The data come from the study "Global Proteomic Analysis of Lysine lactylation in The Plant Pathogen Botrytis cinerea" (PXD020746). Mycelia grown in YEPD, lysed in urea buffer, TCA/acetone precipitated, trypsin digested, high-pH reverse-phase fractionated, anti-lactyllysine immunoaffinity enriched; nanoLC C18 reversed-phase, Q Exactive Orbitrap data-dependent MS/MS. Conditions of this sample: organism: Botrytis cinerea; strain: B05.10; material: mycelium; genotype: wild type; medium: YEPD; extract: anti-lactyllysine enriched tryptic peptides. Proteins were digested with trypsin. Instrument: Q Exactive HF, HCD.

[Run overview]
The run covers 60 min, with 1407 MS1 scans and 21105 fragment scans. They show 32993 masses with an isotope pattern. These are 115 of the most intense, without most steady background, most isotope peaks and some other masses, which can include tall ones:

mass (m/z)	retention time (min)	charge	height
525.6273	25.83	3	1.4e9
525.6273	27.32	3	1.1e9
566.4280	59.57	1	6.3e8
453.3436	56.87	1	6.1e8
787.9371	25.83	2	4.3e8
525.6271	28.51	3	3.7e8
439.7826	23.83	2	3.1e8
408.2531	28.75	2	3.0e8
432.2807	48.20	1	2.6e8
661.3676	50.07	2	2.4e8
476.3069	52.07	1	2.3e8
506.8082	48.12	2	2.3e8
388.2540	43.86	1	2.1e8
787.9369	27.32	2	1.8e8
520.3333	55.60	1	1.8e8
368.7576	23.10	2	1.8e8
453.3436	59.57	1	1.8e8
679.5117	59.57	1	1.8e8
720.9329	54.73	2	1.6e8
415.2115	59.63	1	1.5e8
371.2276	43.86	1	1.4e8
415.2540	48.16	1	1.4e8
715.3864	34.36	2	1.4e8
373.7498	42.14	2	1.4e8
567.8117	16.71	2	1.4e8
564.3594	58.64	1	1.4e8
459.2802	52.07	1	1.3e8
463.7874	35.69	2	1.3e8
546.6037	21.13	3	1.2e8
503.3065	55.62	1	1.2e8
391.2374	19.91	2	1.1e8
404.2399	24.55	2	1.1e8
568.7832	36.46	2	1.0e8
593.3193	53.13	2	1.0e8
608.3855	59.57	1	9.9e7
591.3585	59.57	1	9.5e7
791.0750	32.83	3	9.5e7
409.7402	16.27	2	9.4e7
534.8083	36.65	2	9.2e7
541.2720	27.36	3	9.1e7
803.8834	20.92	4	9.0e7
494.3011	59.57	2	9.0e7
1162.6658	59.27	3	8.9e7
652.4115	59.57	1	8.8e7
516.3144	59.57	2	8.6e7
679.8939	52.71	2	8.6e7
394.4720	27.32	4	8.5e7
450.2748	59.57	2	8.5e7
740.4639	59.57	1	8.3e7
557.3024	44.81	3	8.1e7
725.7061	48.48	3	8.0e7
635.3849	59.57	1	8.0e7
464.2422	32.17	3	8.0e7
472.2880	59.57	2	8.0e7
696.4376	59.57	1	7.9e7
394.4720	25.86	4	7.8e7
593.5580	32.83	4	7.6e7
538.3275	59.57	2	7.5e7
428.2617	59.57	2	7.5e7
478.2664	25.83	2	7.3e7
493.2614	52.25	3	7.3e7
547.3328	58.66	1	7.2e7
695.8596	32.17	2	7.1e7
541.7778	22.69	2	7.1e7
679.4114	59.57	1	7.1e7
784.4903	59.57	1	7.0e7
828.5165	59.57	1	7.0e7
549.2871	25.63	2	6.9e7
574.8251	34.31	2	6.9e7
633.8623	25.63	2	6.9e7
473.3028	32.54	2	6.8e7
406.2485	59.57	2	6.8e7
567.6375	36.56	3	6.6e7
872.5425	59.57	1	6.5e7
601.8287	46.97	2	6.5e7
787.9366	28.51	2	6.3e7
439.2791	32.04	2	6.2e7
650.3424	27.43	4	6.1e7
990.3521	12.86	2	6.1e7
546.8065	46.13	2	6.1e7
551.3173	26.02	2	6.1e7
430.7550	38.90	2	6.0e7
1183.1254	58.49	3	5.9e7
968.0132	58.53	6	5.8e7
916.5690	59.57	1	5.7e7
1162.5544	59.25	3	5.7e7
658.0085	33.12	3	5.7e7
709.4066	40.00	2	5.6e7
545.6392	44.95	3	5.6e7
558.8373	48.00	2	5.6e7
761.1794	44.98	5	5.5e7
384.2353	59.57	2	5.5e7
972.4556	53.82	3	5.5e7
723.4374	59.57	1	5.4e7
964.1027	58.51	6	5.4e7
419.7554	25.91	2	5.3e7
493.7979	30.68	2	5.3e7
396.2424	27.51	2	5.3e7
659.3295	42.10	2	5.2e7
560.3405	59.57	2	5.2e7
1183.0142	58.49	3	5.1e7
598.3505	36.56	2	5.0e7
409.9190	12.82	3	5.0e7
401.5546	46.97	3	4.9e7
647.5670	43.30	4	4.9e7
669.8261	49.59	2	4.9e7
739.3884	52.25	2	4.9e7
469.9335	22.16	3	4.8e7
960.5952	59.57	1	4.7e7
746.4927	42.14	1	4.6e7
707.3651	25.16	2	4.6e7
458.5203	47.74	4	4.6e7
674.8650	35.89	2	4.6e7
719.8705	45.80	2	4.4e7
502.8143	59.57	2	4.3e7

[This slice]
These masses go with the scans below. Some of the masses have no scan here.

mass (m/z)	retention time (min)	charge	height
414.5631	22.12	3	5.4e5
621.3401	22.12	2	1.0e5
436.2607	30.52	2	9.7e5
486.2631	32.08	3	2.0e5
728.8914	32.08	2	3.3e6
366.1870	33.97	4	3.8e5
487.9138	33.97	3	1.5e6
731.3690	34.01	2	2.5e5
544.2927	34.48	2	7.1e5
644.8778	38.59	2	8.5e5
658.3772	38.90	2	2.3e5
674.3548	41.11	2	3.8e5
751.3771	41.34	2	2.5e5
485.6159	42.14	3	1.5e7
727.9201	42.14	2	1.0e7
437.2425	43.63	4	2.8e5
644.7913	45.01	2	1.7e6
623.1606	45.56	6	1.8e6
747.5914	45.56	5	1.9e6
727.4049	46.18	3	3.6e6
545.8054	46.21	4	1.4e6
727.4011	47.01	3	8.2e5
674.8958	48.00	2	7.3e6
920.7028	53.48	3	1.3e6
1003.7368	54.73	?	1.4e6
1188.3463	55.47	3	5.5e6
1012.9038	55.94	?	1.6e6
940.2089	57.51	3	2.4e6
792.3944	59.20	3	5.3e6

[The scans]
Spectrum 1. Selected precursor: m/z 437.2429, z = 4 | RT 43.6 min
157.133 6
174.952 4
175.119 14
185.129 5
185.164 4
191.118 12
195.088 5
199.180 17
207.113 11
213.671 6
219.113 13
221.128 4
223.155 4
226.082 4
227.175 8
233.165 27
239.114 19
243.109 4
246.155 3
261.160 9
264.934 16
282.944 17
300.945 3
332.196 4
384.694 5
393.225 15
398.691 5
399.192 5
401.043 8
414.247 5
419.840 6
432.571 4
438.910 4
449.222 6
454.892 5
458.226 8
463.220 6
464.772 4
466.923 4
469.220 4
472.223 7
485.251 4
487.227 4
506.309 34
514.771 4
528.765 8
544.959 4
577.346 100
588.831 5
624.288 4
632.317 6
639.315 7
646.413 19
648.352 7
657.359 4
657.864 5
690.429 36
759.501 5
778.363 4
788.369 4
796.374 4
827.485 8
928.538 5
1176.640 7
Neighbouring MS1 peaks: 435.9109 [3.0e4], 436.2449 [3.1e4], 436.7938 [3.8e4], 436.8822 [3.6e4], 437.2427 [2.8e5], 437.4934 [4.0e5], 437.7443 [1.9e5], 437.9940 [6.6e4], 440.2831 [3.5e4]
Possible sequences:
1. LFATHTFTHIALFAR | 0.99
Identified fragments: 175.119 y1 +R, 246.155 y2 +A, 393.225 y3 +F, 506.309 y4 +L, 577.346 y5 +A, 690.429 y6 +I, 827.485 y7 +H, 414.247 y7^2, 928.538 y8 +T, 464.772 y8^2, 588.831 y10^2 +TF, 657.359 y11^2 +H, 544.959 y14^3 +FAT, 261.160 b2 +LF, 332.196 b3 +A, 528.765 b9^2, 648.352 y11-H2O^2, 233.165 a2, 157.133 int. IA-CO, 185.129 int. IA, 191.118 int. FA-CO, 219.113 int. FA, 239.114 int. TH, 487.227 int. THTF, 657.864 y11^2 M+1

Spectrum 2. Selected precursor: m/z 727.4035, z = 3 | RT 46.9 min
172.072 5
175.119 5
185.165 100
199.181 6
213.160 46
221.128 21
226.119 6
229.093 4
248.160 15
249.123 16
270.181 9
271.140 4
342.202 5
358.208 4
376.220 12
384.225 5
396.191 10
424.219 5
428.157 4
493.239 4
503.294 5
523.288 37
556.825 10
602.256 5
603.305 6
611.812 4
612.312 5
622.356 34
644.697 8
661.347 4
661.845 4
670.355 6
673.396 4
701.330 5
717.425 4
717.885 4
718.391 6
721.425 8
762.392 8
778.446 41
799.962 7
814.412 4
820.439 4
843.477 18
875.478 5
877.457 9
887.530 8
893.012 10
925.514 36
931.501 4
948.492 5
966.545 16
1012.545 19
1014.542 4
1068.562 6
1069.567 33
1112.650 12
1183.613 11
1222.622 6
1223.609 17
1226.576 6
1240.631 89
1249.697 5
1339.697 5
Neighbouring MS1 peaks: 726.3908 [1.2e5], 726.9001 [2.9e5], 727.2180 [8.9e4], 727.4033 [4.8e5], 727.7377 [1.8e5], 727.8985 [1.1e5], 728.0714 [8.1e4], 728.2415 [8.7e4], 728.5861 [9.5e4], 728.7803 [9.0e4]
Possible sequences:
1. TFFVSHLVHPQTLAVLQSR | 0.99
Identified fragments: 175.119 y1 +R, 503.294 y4 +LQS, 673.396 y6 +AV, 887.530 y8 +TL, 1112.650 y10 +PQ, 556.825 y10^2, 1249.697 y11 +H, 799.962 y14^2 +HLV, 843.477 y15^2 +S, 893.012 y16^2 +V, 966.545 y17^2 +F, 644.697 y17^3, 249.123 b2 +TF, 396.191 b3 +F, 931.501 b8, 1068.562 b9 +H, 221.128 a2
Looks chimeric with: IVGNGSFGVVFQTK, charge 2, m/z 726.90; its peaks: 213.160 b2, 248.160 y2, 270.181 b3, 376.220 y3, 384.225 b4, 523.288 y4, 622.356 y5, 721.425 y6, 778.446 y7, 925.514 y8, 1012.545 y9, 1069.567 y10, 1183.613 y11, 1240.631 y12, 1339.697 y13

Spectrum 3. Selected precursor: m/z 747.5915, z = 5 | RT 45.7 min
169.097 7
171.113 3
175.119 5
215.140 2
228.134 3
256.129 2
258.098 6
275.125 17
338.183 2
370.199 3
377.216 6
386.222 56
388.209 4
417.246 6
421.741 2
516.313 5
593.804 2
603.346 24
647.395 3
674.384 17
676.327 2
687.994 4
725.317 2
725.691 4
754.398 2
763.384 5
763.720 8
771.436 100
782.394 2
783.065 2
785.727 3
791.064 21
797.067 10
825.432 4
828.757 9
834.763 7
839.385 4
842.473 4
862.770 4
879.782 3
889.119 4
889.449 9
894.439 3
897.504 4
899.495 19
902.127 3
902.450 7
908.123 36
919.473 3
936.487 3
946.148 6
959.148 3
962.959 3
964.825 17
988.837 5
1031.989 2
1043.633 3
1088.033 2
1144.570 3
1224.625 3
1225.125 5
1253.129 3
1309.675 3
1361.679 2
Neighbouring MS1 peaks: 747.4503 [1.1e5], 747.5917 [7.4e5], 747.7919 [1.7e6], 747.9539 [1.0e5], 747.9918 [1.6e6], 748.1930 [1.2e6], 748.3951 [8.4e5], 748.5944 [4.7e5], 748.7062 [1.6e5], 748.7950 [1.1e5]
Possible sequences:
1. HHIFFNNTGFHNHIAHHLLTLYGLGAPASVIER | 0.99
Identified fragments: 175.119 y1 +R, 417.246 y3 +IE, 516.313 y4 +V, 603.346 y5 +S, 674.384 y6 +A, 771.436 y7 +P, 386.222 y7^2, 842.473 y8 +A, 421.741 y8^2, 899.495 y9 +G, 275.125 b2 +HH, 388.209 b3 +I, 962.959 b16^2, 687.994 b17^3 +H, 1088.033 b18^2 +L, 725.691 b18^3, 1144.570 b19^2 +L, 763.384 b19^3, 797.067 b20^3 +T, 834.763 b21^3 +L, 889.119 b22^3 +Y, 1361.679 b23^2 +G, 908.123 b23^3, 964.825 b25^3 +LG, 377.216 y7-H2O^2, 370.199 b3-H2O, 169.097 int. AP, 171.113 int. GL, 215.140 int. LT, 228.134 int. GLG, 256.129 int. PAS, 763.720 b19^3 M+1, 889.449 b22^3 M+1

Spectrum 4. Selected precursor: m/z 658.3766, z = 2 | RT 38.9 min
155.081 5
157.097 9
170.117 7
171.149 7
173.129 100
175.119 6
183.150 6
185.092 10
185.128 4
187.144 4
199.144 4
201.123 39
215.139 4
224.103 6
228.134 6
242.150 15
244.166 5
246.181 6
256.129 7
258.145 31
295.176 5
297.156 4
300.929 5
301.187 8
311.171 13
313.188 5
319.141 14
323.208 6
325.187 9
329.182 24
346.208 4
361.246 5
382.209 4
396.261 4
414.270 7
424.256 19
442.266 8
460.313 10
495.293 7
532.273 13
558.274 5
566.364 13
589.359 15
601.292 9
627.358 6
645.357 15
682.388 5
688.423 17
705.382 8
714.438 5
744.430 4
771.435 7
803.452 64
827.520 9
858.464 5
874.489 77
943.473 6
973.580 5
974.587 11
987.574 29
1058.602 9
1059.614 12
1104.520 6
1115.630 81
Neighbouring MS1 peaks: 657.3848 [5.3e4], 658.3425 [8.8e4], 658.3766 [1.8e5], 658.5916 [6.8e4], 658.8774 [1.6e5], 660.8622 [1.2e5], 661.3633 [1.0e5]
Possible sequences:
1. TVGALADVEK(hib)VK | 0.85
2. TVGALADVEKVK(hib) | 0.05
Identified fragments, taking the likeliest candidate: 246.181 y2 +VK, 460.313 y3 +K(hib), 589.359 y4 +E, 688.423 y5 +V, 803.452 y6 +D, 874.489 y7 +A, 987.574 y8 +L, 1058.602 y9 +A, 1115.630 y10 +G, 201.123 b2 +TV, 258.145 b3 +G, 329.182 b4 +A, 442.266 b5 +L, 311.171 b4-H2O, 424.256 b5-H2O, 495.293 b6-H2O, 173.129 a2, 301.187 a4, 414.270 a5, 157.097 int. VG, 185.128 int. AL, 228.134 int. VGA, 242.150 int. GAL, 313.188 int. GALA, 558.274 int. DVEK(hib)

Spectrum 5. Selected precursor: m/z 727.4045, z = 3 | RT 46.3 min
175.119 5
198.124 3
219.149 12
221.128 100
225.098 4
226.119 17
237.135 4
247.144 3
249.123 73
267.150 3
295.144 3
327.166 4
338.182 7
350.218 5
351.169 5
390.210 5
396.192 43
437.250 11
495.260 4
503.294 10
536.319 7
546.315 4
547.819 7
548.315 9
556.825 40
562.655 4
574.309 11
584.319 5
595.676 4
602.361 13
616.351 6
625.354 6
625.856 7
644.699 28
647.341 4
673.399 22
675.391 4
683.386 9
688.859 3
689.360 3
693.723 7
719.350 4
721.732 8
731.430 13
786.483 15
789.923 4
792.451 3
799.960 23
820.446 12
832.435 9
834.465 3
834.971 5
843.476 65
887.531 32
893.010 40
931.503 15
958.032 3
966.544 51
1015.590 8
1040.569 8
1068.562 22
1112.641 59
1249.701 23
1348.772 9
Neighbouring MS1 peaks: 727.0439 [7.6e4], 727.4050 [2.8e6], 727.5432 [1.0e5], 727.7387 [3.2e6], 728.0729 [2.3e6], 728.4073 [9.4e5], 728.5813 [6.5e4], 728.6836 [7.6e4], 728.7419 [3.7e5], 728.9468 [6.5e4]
Same precursor as scan 2. The peaks in common include scan 2's y10, y10^2, y11, y14^2, y15^2, y16^2, y17^2 and y17^3.
Possible sequences:
1. TFFVSHLVHPQTLAVLQSR | 0.99
Identified fragments: 175.119 y1 +R, 390.210 y3 +QS, 503.294 y4 +L, 602.361 y5 +V, 673.399 y6 +A, 786.483 y7 +L, 887.531 y8 +T, 1015.590 y9 +Q, 1112.641 y10 +P, 556.825 y10^2, 1249.701 y11 +H, 625.354 y11^2, 1348.772 y12 +V, 731.430 y13^2 +L, 799.960 y14^2 +H, 843.476 y15^2 +S, 893.010 y16^2 +V, 595.676 y16^3, 966.544 y17^2 +F, 644.699 y17^3, 693.723 y18^3 +F, 249.123 b2 +TF, 396.192 b3 +F, 495.260 b4 +V, 719.350 b6 +SH, 832.435 b7 +L, 931.503 b8 +V, 1068.562 b9 +H, 647.341 b11^2 +PQ, 789.923 b14^2 +TLA, 547.819 y10-H2O^2, 548.315 y10-NH3^2, 616.351 y11-H2O^2, 834.465 y15-H2O^2, 958.032 y17-NH3^2, 574.309 b10-H2O^2, 688.859 b12-H2O^2, 221.128 a2, 1040.569 a9, 721.732 prec-NH3^3, 198.124 int. PQ-CO, 219.149 int. FV-CO, 225.098 int. SH, 226.119 int. PQ, 237.135 int. VH, 247.144 int. FV, 267.150 int. FF-CO, 295.144 int. FF, 327.166 int. PQT, 338.182 int. SHL, 350.218 int. HLV, 437.250 int. VSHL, 625.856 y11^2 M+1, 689.360 b12-H2O^2 M+1, 834.971 y15-H2O^2 M+1

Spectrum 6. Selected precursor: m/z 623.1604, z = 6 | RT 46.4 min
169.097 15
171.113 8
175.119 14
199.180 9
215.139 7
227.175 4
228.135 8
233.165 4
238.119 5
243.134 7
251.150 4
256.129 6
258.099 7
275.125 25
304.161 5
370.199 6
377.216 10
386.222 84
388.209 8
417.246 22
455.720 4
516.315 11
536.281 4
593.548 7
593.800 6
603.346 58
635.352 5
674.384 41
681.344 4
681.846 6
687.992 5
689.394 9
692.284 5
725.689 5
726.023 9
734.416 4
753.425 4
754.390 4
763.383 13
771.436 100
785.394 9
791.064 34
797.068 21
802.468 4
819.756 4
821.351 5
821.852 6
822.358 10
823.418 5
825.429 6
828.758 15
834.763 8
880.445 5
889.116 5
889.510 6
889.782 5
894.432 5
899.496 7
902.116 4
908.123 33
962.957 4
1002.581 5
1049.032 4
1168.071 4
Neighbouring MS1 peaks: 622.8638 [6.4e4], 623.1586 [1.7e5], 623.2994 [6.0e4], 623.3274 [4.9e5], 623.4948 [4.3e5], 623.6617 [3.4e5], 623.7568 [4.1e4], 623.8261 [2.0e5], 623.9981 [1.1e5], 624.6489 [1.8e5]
Same neutral mass as scan 3, in a different charge state. The peaks in common include scan 3's y1, y3, y4, y5, y6, y7, y7^2 and y9.
Possible sequences:
1. HHIFFNNTGFHNHIAHHLLTLYGLGAPASVIER | 0.99
Identified fragments: 175.119 y1 +R, 304.161 y2 +E, 417.246 y3 +I, 516.315 y4 +V, 603.346 y5 +S, 674.384 y6 +A, 771.436 y7 +P, 386.222 y7^2, 899.496 y9 +GA, 275.125 b2 +HH, 388.209 b3 +I, 455.720 b7^2, 894.432 b15^2, 962.957 b16^2 +H, 687.992 b17^3 +H, 725.689 b18^3 +L, 763.383 b19^3 +L, 797.068 b20^3 +T, 834.763 b21^3 +L, 889.116 b22^3 +Y, 908.123 b23^3 +G, 753.425 y7-H2O, 377.216 y7-H2O^2, 370.199 b3-H2O, 169.097 int. AP, 171.113 int. GL, 199.180 int. LL-CO, 215.139 int. LT, 227.175 int. LL, 228.135 int. GLG, 238.119 int. PAS-H2O, 243.134 int. IE, 251.150 int. HI, 256.129 int. PAS, 726.023 b18^3 M+1

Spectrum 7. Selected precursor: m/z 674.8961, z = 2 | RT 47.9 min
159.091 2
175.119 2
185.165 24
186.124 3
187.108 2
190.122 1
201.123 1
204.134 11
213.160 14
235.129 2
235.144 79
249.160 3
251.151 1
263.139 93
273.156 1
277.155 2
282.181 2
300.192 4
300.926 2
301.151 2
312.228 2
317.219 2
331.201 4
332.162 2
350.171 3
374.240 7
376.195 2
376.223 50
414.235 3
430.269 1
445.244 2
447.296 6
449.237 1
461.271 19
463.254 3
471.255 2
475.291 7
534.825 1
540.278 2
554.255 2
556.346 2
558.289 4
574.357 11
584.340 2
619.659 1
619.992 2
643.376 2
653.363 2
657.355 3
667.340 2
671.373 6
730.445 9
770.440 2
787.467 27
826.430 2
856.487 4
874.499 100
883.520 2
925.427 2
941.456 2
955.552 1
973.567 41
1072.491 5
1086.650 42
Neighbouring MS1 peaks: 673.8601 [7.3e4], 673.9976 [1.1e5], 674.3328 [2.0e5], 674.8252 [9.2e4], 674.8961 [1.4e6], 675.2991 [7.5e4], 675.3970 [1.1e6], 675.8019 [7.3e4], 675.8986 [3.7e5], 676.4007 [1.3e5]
Possible sequences:
1. YVLVSGGVISGIGK | 0.99
Identified fragments: 204.134 y2 +GK, 317.219 y3 +I, 374.240 y4 +G, 461.271 y5 +S, 574.357 y6 +I, 730.445 y8 +GV, 787.467 y9 +G, 874.499 y10 +S, 973.567 y11 +V, 1086.650 y12 +L, 263.139 b2 +YV, 376.223 b3 +L, 475.291 b4 +V, 186.124 y2-H2O, 187.108 y2-NH3, 300.192 y3-NH3, 556.346 y6-H2O, 770.440 y9-NH3, 856.487 y10-H2O, 955.552 y11-H2O, 534.825 y12-H2O^2, 235.144 a2, 447.296 a4, 185.165 int. VL-CO, 201.123 int. IS, 213.160 int. VL, 301.151 int. VSGG, 312.228 int. VLV

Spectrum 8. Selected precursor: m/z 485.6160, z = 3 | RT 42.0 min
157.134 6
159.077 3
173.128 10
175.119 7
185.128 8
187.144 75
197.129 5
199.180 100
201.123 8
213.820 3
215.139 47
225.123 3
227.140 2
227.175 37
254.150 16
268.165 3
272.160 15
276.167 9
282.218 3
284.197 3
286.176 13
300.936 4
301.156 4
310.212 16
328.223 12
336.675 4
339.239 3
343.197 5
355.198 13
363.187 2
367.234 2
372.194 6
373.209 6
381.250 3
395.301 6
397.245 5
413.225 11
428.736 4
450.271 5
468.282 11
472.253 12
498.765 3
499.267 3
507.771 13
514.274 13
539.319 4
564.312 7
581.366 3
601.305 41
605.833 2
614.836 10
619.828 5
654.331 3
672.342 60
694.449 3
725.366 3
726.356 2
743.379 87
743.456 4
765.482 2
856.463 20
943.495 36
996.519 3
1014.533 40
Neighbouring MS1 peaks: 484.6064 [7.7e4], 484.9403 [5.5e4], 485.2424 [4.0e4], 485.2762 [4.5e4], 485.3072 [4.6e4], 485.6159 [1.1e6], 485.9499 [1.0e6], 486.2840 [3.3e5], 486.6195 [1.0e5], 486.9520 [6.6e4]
Possible sequences:
1. LLTLASLAASTHTR | 0.99
Identified fragments: 175.119 y1 +R, 276.167 y2 +T, 413.225 y3 +H, 514.274 y4 +T, 601.305 y5 +S, 301.156 y5^2, 672.342 y6 +A, 336.675 y6^2, 743.379 y7 +A, 372.194 y7^2, 856.463 y8 +L, 428.736 y8^2, 943.495 y9 +S, 472.253 y9^2, 1014.533 y10 +A, 507.771 y10^2, 564.312 y11^2 +L, 614.836 y12^2 +T, 227.175 b2 +LL, 328.223 b3 +T, 654.331 y6-H2O, 725.366 y7-H2O, 726.356 y7-NH3, 363.187 y7-H2O^2, 996.519 y10-H2O, 498.765 y10-H2O^2, 605.833 y12-H2O^2, 310.212 b3-H2O, 581.366 b6-H2O, 694.449 b7-H2O, 765.482 b8-H2O, 199.180 a2, 157.134 int. LA-CO, 159.077 int. AS, 173.128 int. SL-CO, 185.128 int. LA, 187.144 int. LT-CO, 197.129 int. LT-H2O, 201.123 int. SL, 215.139 int. LT, 254.150 int. LAS-H2O, 268.165 int. TLA-H2O, 272.160 int. LAS, 286.176 int. TLA, 343.197 int. ASLA, 373.209 int. TLAS, 499.267 y10-H2O^2 M+1

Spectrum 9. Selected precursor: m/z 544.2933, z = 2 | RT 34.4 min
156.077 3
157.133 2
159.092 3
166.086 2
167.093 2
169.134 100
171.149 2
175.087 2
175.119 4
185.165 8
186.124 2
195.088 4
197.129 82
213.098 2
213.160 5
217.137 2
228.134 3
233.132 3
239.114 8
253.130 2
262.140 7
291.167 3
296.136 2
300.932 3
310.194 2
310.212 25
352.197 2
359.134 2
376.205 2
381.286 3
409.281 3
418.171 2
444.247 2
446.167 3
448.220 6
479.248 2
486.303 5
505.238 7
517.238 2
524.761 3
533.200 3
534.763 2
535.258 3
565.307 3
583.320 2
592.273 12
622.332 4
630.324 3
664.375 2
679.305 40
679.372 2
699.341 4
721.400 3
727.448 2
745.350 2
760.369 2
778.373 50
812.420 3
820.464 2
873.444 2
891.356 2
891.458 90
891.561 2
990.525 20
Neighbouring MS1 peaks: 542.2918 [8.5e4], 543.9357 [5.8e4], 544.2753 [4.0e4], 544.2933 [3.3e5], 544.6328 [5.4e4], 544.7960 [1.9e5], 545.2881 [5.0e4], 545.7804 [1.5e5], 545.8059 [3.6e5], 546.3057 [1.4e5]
Possible sequences:
1. PVIVSSGWDK | 0.99
Identified fragments: 262.140 y2 +DK, 448.220 y3 +W, 505.238 y4 +G, 592.273 y5 +S, 679.305 y6 +S, 778.373 y7 +V, 891.458 y8 +I, 990.525 y9 +V, 197.129 b2 +PV, 310.212 b3 +I, 409.281 b4 +V, 760.369 y7-H2O, 873.444 y8-H2O, 169.134 a2, 381.286 a4, 185.165 int. VI-CO, 213.160 int. VI, 359.134 int. GWD, 418.171 int. SSGW, 446.167 int. SGWD, 159.092 imm. W

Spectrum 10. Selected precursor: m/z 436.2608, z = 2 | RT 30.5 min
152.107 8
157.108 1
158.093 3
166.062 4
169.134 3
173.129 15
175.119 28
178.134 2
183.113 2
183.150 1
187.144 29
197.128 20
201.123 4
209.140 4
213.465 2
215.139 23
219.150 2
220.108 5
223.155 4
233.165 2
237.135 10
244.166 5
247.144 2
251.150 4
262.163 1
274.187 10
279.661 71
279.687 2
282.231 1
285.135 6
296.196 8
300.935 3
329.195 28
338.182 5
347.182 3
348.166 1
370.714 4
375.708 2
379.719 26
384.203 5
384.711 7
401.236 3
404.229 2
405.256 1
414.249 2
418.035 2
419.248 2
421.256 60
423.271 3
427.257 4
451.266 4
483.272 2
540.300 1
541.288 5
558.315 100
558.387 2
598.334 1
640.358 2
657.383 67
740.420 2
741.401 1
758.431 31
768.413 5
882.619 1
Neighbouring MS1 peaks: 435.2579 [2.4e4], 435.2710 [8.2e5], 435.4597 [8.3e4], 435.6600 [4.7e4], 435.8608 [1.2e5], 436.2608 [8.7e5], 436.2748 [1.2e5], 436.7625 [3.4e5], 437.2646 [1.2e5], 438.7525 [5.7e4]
Possible sequences:
1. LTVHFVR | 0.99
Identified fragments: 175.119 y1 +R, 274.187 y2 +V, 421.256 y3 +F, 558.315 y4 +H, 279.661 y4^2, 657.383 y5 +V, 329.195 y5^2, 758.431 y6 +T, 379.719 y6^2, 215.139 b2 +LT, 451.266 b4 +VH, 598.334 b5 +F, 157.108 y1-H2O, 158.093 y1-NH3, 404.229 y3-NH3, 540.300 y4-H2O, 541.288 y4-NH3, 640.358 y5-NH3, 740.420 y6-H2O, 741.401 y6-NH3, 370.714 y6-H2O^2, 197.128 b2-H2O, 296.196 b3-H2O, 187.144 a2, 423.271 a4, 427.257 prec-H2O^2, 173.129 int. TV-CO, 183.113 int. TV-H2O, 201.123 int. TV, 209.140 int. VH-CO, 219.150 int. FV-CO, 237.135 int. VH, 247.144 int. FV, 285.135 int. HF, 338.182 int. TVH, 384.203 int. VHF, 483.272 int. VHFV

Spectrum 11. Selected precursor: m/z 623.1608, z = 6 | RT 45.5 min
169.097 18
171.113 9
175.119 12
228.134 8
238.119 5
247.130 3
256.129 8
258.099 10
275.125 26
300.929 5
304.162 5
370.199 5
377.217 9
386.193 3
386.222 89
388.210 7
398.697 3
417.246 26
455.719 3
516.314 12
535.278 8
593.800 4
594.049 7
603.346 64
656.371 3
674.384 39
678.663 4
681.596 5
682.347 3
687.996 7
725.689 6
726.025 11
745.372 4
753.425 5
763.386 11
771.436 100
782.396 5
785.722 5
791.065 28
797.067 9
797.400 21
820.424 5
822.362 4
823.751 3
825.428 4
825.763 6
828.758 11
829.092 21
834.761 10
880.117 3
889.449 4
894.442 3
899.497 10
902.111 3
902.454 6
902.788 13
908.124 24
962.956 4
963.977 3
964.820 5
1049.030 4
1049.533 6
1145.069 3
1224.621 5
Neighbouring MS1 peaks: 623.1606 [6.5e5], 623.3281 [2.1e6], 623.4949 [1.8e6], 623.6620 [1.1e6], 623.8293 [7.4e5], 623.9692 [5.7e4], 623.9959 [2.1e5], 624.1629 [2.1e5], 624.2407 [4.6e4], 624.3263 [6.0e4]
Same neutral mass as scan 3, at another charge and at about the same time. Shared peaks include that scan's y1, y3, y4, y5, y6, y7, y7^2 and y9.
Possible sequences:
1. HHIFFNNTGFHNHIAHHLLTLYGLGAPASVIER | 0.99
Identified fragments: 175.119 y1 +R, 304.162 y2 +E, 417.246 y3 +I, 516.314 y4 +V, 603.346 y5 +S, 674.384 y6 +A, 771.436 y7 +P, 386.222 y7^2, 899.497 y9 +GA, 275.125 b2 +HH, 388.210 b3 +I, 535.278 b4 +F, 682.347 b5 +F, 398.697 b6^2 +N, 455.719 b7^2 +N, 962.956 b16^2, 687.996 b17^3 +H, 725.689 b18^3 +L, 763.386 b19^3 +L, 797.067 b20^3 +T, 834.761 b21^3 +L, 908.124 b23^3 +YG, 964.820 b25^3 +LG, 656.371 y6-H2O, 753.425 y7-H2O, 377.217 y7-H2O^2, 370.199 b3-H2O, 247.130 a2, 169.097 int. AP, 171.113 int. GL, 228.134 int. GLG, 238.119 int. PAS-H2O, 256.129 int. PAS, 726.025 b18^3 M+1, 797.400 b20^3 M+1

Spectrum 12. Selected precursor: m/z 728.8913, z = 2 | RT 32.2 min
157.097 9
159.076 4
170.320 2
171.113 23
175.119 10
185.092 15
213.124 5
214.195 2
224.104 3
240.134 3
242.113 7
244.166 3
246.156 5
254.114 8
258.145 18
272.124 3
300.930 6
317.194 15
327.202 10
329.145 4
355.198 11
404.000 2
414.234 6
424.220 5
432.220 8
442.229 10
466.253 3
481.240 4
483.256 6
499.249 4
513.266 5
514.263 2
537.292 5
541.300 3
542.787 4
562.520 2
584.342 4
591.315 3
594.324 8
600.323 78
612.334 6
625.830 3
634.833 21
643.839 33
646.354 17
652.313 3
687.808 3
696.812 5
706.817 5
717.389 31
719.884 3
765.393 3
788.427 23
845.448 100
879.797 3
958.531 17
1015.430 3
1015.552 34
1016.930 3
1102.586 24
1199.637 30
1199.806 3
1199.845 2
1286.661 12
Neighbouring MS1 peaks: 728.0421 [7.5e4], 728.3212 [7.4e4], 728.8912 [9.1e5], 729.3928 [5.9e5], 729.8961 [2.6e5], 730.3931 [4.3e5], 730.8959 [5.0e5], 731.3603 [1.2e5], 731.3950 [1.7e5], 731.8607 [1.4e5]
Possible sequences:
1. VASPSGLGAAK(hib)DAAR | 0.90
Identified fragments: 175.119 y1 +R, 246.156 y2 +A, 317.194 y3 +A, 432.220 y4 +D, 646.354 y5 +K(hib), 717.389 y6 +A, 788.427 y7 +A, 845.448 y8 +G, 958.531 y9 +L, 1015.552 y10 +G, 1102.586 y11 +S, 1199.637 y12 +P, 600.323 y12^2, 1286.661 y13 +S, 643.839 y13^2, 171.113 b2 +VA, 258.145 b3 +S, 355.198 b4 +P, 442.229 b5 +S, 499.249 b6 +G, 612.334 b7 +L, 542.787 y11-H2O^2, 591.315 y12-H2O^2, 634.833 y13-H2O^2, 240.134 b3-H2O, 424.220 b5-H2O, 481.240 b6-H2O, 594.324 b7-H2O, 327.202 a4, 414.234 a5, 584.342 a7, 719.884 prec-H2O^2, 157.097 int. SP-CO, 159.076 int. AS, 185.092 int. SP, 224.104 int. PSG-H2O, 242.113 int. PSG, 254.114 int. SPS-H2O, 272.124 int. SPS, 329.145 int. SPSG, 483.256 int. PSGLGA

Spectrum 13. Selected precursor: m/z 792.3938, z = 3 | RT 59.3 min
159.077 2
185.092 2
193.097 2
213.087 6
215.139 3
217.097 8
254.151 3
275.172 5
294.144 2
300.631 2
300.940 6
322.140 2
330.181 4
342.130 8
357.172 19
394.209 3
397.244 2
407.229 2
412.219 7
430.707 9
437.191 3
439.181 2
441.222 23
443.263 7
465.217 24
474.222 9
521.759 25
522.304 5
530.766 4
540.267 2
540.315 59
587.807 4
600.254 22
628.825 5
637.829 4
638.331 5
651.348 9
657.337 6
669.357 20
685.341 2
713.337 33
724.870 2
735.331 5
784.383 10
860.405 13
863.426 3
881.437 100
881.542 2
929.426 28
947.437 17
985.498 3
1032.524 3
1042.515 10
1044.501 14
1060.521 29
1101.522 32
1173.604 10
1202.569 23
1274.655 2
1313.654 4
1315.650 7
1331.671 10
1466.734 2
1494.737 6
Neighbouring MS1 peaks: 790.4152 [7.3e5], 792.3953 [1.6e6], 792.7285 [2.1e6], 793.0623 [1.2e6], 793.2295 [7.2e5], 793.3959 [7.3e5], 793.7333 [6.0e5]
Possible sequences:
1. HGGANYIFSLLTGYPDEPPAGAK | 0.99
Identified fragments: 275.172 y3 +GAK, 443.263 y5 +PA, 540.315 y6 +P, 669.357 y7 +E, 784.383 y8 +D, 881.437 y9 +P, 441.222 y9^2, 1044.501 y10 +Y, 1101.522 y11 +G, 1202.569 y12 +T, 1315.650 y13 +L, 437.191 b5, 600.254 b6 +Y, 300.631 b6^2, 713.337 b7 +I, 357.172 b7^2, 860.405 b8 +F, 430.707 b8^2, 947.437 b9 +S, 474.222 b9^2, 1060.521 b10 +L, 530.766 b10^2, 1173.604 b11 +L, 1274.655 b12 +T, 637.829 b12^2, 1331.671 b13 +G, 1494.737 b14 +Y, 651.348 y7-H2O, 863.426 y9-H2O, 929.426 b9-H2O, 465.217 b9-H2O^2, 1042.515 b10-H2O, 521.759 b10-H2O^2, 628.825 b12-H2O^2, 1313.654 b13-H2O, 657.337 b13-H2O^2, 685.341 a7, 1032.524 a10, 159.077 int. TG, 185.092 int. PD-CO, 213.087 int. PD, 215.139 int. LT, 322.140 int. TGY, 342.130 int. PDE, 394.209 int. PPAGA, 439.181 int. PDEP, 638.331 b12^2 M+1

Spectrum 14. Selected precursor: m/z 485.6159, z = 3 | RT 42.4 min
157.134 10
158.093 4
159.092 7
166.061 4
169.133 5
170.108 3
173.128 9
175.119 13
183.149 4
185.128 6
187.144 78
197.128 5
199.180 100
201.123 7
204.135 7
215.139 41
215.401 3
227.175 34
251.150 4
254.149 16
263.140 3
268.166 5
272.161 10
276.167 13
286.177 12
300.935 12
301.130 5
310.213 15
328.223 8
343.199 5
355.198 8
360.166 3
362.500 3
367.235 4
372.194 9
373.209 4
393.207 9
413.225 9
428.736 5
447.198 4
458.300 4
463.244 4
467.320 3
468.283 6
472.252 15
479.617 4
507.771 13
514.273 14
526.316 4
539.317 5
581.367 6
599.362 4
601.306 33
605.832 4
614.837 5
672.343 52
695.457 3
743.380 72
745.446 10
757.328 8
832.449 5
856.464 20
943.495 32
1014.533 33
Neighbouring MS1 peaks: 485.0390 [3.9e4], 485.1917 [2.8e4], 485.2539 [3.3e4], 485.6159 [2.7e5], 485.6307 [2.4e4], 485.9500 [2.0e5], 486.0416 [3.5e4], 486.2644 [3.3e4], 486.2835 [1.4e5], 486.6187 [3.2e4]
Same precursor as scan 8 and at about the same time. Recurring here: scan 8's y7^2, y8, y8^2, y9, y9^2, y10, y10^2 and y12^2.
Possible sequences:
1. LLTLASLAASTHTR | 0.99
Identified fragments: 175.119 y1 +R, 276.167 y2 +T, 413.225 y3 +H, 514.273 y4 +T, 601.306 y5 +S, 672.343 y6 +A, 743.380 y7 +A, 372.194 y7^2, 856.464 y8 +L, 428.736 y8^2, 943.495 y9 +S, 472.252 y9^2, 1014.533 y10 +A, 507.771 y10^2, 614.837 y12^2 +TL, 227.175 b2 +LL, 328.223 b3 +T, 158.093 y1-NH3, 463.244 y9-H2O^2, 605.832 y12-H2O^2, 310.213 b3-H2O, 581.367 b6-H2O, 199.180 a2, 479.617 prec-H2O^3, 157.134 int. LA-CO, 173.128 int. SL-CO, 185.128 int. LA, 187.144 int. LT-CO, 197.128 int. LT-H2O, 201.123 int. SL, 215.139 int. LT, 254.149 int. LAS-H2O, 268.166 int. TLA-H2O, 272.161 int. LAS, 286.177 int. TLA, 343.199 int. ASLA, 373.209 int. TLAS

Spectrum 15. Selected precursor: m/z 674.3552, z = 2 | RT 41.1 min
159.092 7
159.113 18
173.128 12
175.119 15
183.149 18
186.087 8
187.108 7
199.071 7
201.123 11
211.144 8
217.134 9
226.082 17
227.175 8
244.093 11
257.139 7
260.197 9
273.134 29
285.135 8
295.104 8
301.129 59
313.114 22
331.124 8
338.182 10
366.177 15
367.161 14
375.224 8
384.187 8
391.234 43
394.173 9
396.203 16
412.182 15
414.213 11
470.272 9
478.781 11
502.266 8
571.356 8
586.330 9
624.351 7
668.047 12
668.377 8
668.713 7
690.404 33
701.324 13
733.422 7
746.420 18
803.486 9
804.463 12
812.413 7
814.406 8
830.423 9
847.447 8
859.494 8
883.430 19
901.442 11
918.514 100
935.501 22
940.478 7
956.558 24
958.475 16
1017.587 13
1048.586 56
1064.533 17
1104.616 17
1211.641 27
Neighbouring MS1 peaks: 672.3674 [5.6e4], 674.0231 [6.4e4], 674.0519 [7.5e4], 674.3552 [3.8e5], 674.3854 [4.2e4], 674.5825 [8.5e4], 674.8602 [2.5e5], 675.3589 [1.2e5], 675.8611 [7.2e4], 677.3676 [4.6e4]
Possible sequences:
1. ENSVDITK(hib)DLK | 0.90
Identified fragments: 260.197 y2 +LK, 375.224 y3 +D, 690.404 y5 +TK(hib), 803.486 y6 +I, 918.514 y7 +D, 1017.587 y8 +V, 1104.616 y9 +S, 244.093 b2 +EN, 331.124 b3 +S, 226.082 b2-H2O, 313.114 b3-H2O, 412.182 b4-H2O

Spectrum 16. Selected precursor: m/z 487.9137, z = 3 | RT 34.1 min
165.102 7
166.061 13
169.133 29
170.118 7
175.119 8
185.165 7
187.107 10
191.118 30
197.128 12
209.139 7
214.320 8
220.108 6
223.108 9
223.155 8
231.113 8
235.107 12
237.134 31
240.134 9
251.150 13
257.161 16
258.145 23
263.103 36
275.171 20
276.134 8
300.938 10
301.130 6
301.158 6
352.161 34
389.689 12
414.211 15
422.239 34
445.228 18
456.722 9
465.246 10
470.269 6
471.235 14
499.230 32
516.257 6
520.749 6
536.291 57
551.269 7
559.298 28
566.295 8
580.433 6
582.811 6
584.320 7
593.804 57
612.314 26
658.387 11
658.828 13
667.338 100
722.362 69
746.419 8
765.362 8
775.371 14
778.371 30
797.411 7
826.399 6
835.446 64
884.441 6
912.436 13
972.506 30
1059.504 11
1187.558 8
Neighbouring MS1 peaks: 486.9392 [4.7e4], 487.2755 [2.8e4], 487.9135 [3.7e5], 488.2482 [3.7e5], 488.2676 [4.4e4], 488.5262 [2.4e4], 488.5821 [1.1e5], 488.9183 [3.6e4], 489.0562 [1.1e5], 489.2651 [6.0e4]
Possible sequences:
1. GAFDVHIYHFQK | 0.99
Identified fragments: 275.171 y2 +QK, 422.239 y3 +F, 559.298 y4 +H, 722.362 y5 +Y, 835.446 y6 +I, 972.506 y7 +H, 536.291 y8^2 +V, 593.804 y9^2 +D, 667.338 y10^2 +F, 445.228 y10^3, 276.134 b3 +GAF, 520.749 b9^2, 1187.558 b10 +F, 257.161 y2-H2O, 258.145 y2-NH3, 658.828 y10-NH3^2, 209.139 int. VH-CO, 223.155 int. HI-CO, 235.107 int. FD-CO, 237.134 int. VH, 251.150 int. HI, 263.103 int. FD, 301.130 int. YH, 352.161 int. DVH, 414.211 int. HIY, 465.246 int. DVHI, 499.230 int. FDVH, 551.269 int. HIYH

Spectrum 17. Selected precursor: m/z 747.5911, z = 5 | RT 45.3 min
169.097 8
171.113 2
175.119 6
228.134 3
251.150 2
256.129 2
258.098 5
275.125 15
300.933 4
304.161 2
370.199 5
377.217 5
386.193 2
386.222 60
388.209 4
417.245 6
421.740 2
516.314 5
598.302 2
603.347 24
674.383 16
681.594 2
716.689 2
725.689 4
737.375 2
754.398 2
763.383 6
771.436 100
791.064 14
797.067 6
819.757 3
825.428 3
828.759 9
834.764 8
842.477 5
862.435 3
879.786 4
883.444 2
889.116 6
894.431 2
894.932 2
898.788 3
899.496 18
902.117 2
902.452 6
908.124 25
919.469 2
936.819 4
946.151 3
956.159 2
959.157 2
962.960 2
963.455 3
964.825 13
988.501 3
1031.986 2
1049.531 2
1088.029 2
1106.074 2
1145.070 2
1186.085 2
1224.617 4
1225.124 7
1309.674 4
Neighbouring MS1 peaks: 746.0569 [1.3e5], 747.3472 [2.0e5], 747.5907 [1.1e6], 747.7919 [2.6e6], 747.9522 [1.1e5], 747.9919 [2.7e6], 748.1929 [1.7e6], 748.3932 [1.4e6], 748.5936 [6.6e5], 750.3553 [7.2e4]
The same neutral mass as scan 6, in a different charge state. Shared peaks include scan 6's y2, y3, y4, y5, y6, y7, y7^2 and y9.
Possible sequences:
1. HHIFFNNTGFHNHIAHHLLTLYGLGAPASVIER | 0.99
Identified fragments: 175.119 y1 +R, 304.161 y2 +E, 417.245 y3 +I, 516.314 y4 +V, 603.347 y5 +S, 674.383 y6 +A, 771.436 y7 +P, 386.222 y7^2, 842.477 y8 +A, 421.740 y8^2, 899.496 y9 +G, 275.125 b2 +HH, 388.209 b3 +I, 894.431 b15^2, 962.960 b16^2 +H, 1088.029 b18^2 +HL, 725.689 b18^3, 763.383 b19^3 +L, 797.067 b20^3 +T, 834.764 b21^3 +L, 889.116 b22^3 +Y, 908.124 b23^3 +G, 964.825 b25^3 +LG, 988.501 b26^3 +A, 377.217 y7-H2O^2, 370.199 b3-H2O, 1186.085 b20-H2O^2, 169.097 int. AP, 171.113 int. GL, 228.134 int. GLG, 251.150 int. HI, 256.129 int. PAS, 894.932 b15^2 M+1, 963.455 b16^2 M+1

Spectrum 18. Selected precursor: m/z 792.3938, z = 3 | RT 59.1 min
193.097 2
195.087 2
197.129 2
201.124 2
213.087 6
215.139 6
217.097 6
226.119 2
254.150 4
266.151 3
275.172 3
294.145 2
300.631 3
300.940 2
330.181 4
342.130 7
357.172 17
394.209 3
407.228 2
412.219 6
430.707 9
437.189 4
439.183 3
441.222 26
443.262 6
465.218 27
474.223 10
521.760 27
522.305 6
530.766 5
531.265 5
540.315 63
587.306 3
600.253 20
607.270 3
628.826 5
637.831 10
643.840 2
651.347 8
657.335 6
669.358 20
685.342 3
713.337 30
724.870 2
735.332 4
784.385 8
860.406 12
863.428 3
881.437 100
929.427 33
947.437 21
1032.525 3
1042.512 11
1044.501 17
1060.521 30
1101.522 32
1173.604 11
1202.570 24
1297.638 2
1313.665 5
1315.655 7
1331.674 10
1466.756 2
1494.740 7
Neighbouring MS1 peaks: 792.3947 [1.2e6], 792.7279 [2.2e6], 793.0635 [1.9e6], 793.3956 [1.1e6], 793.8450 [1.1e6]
Same precursor as scan 13 and at about the same time. Recurring here: that scan's y7, y8, y9, y9^2, y10, y11, y12 and y13.
Possible sequences:
1. HGGANYIFSLLTGYPDEPPAGAK | 0.99
Identified fragments: 275.172 y3 +GAK, 443.262 y5 +PA, 540.315 y6 +P, 669.358 y7 +E, 784.385 y8 +D, 881.437 y9 +P, 441.222 y9^2, 1044.501 y10 +Y, 1101.522 y11 +G, 1202.570 y12 +T, 1315.655 y13 +L, 195.087 b2 +HG, 437.189 b5 +GAN, 600.253 b6 +Y, 300.631 b6^2, 713.337 b7 +I, 357.172 b7^2, 860.406 b8 +F, 430.707 b8^2, 947.437 b9 +S, 474.223 b9^2, 1060.521 b10 +L, 530.766 b10^2, 1173.604 b11 +L, 587.306 b11^2, 637.831 b12^2 +T, 1331.674 b13 +G, 1494.740 b14 +Y, 201.124 y2-NH3, 651.347 y7-H2O, 863.428 y9-H2O, 1297.638 y13-H2O, 929.427 b9-H2O, 465.218 b9-H2O^2, 1042.512 b10-H2O, 521.760 b10-H2O^2, 628.826 b12-H2O^2, 1313.665 b13-H2O, 657.335 b13-H2O^2, 685.342 a7, 1032.525 a10, 197.129 int. LT-H2O, 213.087 int. PD, 215.139 int. LT, 226.119 int. PAG, 266.151 int. PPA, 342.130 int. PDE, 394.209 int. PPAGA, 439.183 int. PDEP, 607.270 int. PDEPPA, 531.265 b10^2 M+1

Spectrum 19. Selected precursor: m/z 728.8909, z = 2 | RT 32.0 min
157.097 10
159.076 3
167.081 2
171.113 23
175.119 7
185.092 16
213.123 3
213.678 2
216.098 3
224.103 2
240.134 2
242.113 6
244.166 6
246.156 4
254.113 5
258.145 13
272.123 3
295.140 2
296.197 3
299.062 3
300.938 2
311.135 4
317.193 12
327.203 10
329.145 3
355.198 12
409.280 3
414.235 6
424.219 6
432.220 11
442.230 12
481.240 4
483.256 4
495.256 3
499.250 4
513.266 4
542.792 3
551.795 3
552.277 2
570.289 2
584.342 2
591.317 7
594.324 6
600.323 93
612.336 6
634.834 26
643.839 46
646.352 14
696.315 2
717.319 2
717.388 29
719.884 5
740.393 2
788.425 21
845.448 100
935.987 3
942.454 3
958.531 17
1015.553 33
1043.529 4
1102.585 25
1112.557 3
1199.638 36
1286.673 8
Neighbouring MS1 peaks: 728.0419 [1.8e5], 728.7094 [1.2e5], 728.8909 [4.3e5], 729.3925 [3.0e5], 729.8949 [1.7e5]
Same precursor as scan 12 and at about the same time. Recurring here: that scan's y8, y9, y10, y11, y12, y12^2, y13 and y13^2.
Possible sequences:
1. VASPSGLGAAK(hib)DAAR | 0.90
Identified fragments: 175.119 y1 +R, 246.156 y2 +A, 317.193 y3 +A, 432.220 y4 +D, 646.352 y5 +K(hib), 717.388 y6 +A, 788.425 y7 +A, 845.448 y8 +G, 958.531 y9 +L, 1015.553 y10 +G, 1102.585 y11 +S, 551.795 y11^2, 1199.638 y12 +P, 600.323 y12^2, 1286.673 y13 +S, 643.839 y13^2, 171.113 b2 +VA, 258.145 b3 +S, 355.198 b4 +P, 442.230 b5 +S, 499.250 b6 +G, 612.336 b7 +L, 740.393 b9 +GA, 542.792 y11-H2O^2, 591.317 y12-H2O^2, 634.834 y13-H2O^2, 240.134 b3-H2O, 424.219 b5-H2O, 481.240 b6-H2O, 594.324 b7-H2O, 327.203 a4, 414.235 a5, 584.342 a7, 719.884 prec-H2O^2, 157.097 int. SP-CO, 159.076 int. AS, 167.081 int. SP-H2O, 185.092 int. SP, 224.103 int. PSG-H2O, 242.113 int. PSG, 254.113 int. SPS-H2O, 272.123 int. SPS, 329.145 int. SPSG, 483.256 int. PSGLGA

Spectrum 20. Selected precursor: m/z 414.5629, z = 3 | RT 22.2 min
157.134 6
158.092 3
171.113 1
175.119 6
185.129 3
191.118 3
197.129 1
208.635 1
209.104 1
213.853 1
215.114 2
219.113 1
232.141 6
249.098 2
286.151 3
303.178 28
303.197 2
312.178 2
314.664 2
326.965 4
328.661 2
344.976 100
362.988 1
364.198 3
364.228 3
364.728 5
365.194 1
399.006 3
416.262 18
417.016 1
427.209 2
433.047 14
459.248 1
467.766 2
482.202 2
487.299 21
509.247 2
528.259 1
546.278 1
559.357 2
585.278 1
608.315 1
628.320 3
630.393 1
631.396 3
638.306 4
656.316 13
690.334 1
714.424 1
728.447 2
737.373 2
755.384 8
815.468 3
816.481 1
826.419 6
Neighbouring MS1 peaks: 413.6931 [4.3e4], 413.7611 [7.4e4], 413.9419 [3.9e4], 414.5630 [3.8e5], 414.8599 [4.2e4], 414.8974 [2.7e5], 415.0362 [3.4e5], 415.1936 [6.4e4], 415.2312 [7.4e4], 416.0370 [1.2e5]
Possible sequences:
1. FAAHTGAVAIAGR | 0.99
Identified fragments: 175.119 y1 +R, 232.141 y2 +G, 303.178 y3 +A, 416.262 y4 +I, 208.635 y4^2, 487.299 y5 +A, 714.424 y8 +GAV, 815.468 y9 +T, 219.113 b2 +FA, 427.209 b4 +AH, 528.259 b5 +T, 585.278 b6 +G, 656.316 b7 +A, 328.661 b7^2, 755.384 b8 +V, 826.419 b9 +A, 158.092 y1-NH3, 215.114 y2-NH3, 286.151 y3-NH3, 467.766 y10-H2O^2, 638.306 b7-H2O, 737.373 b8-H2O, 191.118 a2, 628.320 a7, 157.134 int. AI-CO, 171.113 int. AV, 185.129 int. AI, 209.104 int. AH

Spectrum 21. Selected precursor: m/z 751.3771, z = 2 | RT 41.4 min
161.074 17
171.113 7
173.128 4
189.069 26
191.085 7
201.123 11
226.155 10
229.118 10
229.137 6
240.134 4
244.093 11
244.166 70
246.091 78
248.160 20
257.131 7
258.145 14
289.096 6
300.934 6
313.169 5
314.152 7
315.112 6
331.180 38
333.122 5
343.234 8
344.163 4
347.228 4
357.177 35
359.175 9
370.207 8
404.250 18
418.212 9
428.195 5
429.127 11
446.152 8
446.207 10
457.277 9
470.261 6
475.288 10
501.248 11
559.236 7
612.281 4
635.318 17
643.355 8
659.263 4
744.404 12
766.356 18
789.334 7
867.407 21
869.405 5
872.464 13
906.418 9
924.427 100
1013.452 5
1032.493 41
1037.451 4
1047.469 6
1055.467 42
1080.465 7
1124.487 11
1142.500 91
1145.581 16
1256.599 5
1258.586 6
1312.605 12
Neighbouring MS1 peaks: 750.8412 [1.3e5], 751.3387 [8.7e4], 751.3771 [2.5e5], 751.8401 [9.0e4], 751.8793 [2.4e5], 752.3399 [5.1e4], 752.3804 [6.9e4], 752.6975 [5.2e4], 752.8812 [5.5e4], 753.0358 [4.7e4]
Possible sequences:
1. IDQLC(cam)QTWNVPK | 0.99
Identified fragments: 244.166 y2 +PK, 343.234 y3 +V, 457.277 y4 +N, 643.355 y5 +W, 744.404 y6 +T, 872.464 y7 +Q, 1032.493 y8 +C(cam), 1145.581 y9 +L, 229.118 b2 +ID, 357.177 b3 +Q, 470.261 b4 +L, 1258.586 b10, 226.155 y2-H2O, 1256.599 y10-NH3, 612.281 b5-H2O, 1142.500 b9-NH3, 201.123 a2, 501.248 int. TWNV
Looks chimeric with: GMGLSMGTMC(cam)AGVTK, charge 2, m/z 750.84; its peaks: 189.069 b2, 246.091 b3, 248.160 y2, 347.228 y3, 359.175 b4, 404.250 y4, 446.207 b5, 475.288 y5, 635.318 y6, 766.356 y7, 867.407 y8, 924.427 y9, 1055.467 y10, 1312.605 y13

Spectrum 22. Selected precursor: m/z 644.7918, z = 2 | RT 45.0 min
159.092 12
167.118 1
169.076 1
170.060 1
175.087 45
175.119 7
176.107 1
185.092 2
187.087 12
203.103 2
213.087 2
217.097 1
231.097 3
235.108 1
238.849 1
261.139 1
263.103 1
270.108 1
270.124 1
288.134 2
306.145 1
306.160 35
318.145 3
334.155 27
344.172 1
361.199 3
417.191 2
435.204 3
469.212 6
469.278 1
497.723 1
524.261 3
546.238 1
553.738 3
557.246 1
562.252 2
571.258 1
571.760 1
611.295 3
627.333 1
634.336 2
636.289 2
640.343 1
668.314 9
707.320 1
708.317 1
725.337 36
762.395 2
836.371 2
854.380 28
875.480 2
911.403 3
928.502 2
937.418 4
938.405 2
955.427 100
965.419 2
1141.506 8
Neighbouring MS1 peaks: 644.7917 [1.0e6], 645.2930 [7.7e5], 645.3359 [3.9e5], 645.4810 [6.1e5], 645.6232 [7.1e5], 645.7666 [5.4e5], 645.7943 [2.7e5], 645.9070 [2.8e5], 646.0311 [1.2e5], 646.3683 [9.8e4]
Possible sequences:
1. FWTEGGSYWR | 0.99
Identified fragments: 175.119 y1 +R, 361.199 y2 +W, 524.261 y3 +Y, 611.295 y4 +S, 668.314 y5 +G, 725.337 y6 +G, 854.380 y7 +E, 955.427 y8 +T, 1141.506 y9 +W, 571.258 y9^2, 334.155 b2 +FW, 435.204 b3 +T, 344.172 y2-NH3, 707.320 y6-H2O, 708.317 y6-NH3, 836.371 y7-H2O, 937.418 y8-H2O, 938.405 y8-NH3, 469.212 y8-H2O^2, 562.252 y9-H2O^2, 417.191 b3-H2O, 546.238 b4-H2O, 306.160 a2, 203.103 int. TE-CO, 213.087 int. TE-H2O, 231.097 int. TE, 270.124 int. WT-H2O, 288.134 int. WT, 159.092 imm. W, 571.760 y9^2 M+1

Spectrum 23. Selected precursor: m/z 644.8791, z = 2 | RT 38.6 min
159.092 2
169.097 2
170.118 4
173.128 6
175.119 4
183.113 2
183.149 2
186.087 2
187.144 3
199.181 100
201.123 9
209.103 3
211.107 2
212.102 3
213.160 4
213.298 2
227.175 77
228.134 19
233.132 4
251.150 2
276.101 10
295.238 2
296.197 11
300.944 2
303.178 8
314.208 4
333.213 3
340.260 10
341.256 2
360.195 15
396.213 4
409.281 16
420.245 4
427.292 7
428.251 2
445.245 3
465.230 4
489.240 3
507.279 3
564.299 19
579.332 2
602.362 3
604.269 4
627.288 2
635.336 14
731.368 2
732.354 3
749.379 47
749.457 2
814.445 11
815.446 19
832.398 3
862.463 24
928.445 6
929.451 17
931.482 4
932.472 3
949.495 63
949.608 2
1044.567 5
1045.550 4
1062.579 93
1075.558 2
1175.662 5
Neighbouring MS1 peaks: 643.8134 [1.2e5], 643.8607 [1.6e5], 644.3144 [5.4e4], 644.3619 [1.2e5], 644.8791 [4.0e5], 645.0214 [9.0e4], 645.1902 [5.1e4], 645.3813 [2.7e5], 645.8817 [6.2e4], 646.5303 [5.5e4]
Possible sequences:
1. IILSINAGSSSVK | 0.99
Identified fragments: 333.213 y3 +SVK, 420.245 y4 +S, 507.279 y5 +S, 564.299 y6 +G, 635.336 y7 +A, 749.379 y8 +N, 862.463 y9 +I, 949.495 y10 +S, 1062.579 y11 +L, 1175.662 y12 +I, 227.175 b2 +II, 340.260 b3 +L, 427.292 b4 +S, 731.368 y8-H2O, 732.354 y8-NH3, 931.482 y10-H2O, 932.472 y10-NH3, 1044.567 y11-H2O, 1045.550 y11-NH3, 579.332 y12-H2O^2, 409.281 b4-H2O, 199.181 a2, 173.128 int. LS-CO, 183.113 int. LS-H2O, 186.087 int. NA, 201.123 int. LS, 228.134 int. IN, 296.197 int. ILS-H2O, 314.208 int. ILS, 428.251 int. LSIN

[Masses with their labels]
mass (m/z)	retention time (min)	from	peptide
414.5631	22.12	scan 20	FAAHTGAVAIAGR
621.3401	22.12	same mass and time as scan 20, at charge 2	FAAHTGAVAIAGR
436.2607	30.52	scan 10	LTVHFVR
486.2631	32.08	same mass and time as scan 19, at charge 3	VASPSGLGAAK(hib)DAAR
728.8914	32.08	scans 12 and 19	VASPSGLGAAK(hib)DAAR
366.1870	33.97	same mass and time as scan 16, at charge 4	GAFDVHIYHFQK
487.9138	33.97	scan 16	GAFDVHIYHFQK
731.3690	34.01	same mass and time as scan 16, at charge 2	GAFDVHIYHFQK
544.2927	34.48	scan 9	PVIVSSGWDK
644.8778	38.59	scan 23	IILSINAGSSSVK
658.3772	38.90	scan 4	TVGALADVEK(hib)VK (site uncertain)
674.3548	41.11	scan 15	ENSVDITK(hib)DLK
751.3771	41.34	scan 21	IDQLC(cam)QTWNVPK
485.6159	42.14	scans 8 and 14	LLTLASLAASTHTR
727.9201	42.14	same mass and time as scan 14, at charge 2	LLTLASLAASTHTR
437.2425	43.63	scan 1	LFATHTFTHIALFAR
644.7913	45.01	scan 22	FWTEGGSYWR
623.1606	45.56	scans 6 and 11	HHIFFNNTGFHNHIAHHLLTLYGLGAPASVIER
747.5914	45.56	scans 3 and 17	HHIFFNNTGFHNHIAHHLLTLYGLGAPASVIER
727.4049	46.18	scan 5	TFFVSHLVHPQTLAVLQSR
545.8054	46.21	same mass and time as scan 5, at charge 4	TFFVSHLVHPQTLAVLQSR
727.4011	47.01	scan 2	TFFVSHLVHPQTLAVLQSR
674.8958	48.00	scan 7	YVLVSGGVISGIGK
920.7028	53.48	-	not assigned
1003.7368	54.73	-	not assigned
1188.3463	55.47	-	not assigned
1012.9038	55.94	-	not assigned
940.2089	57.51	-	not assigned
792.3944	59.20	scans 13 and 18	HGGANYIFSLLTGYPDEPPAGAK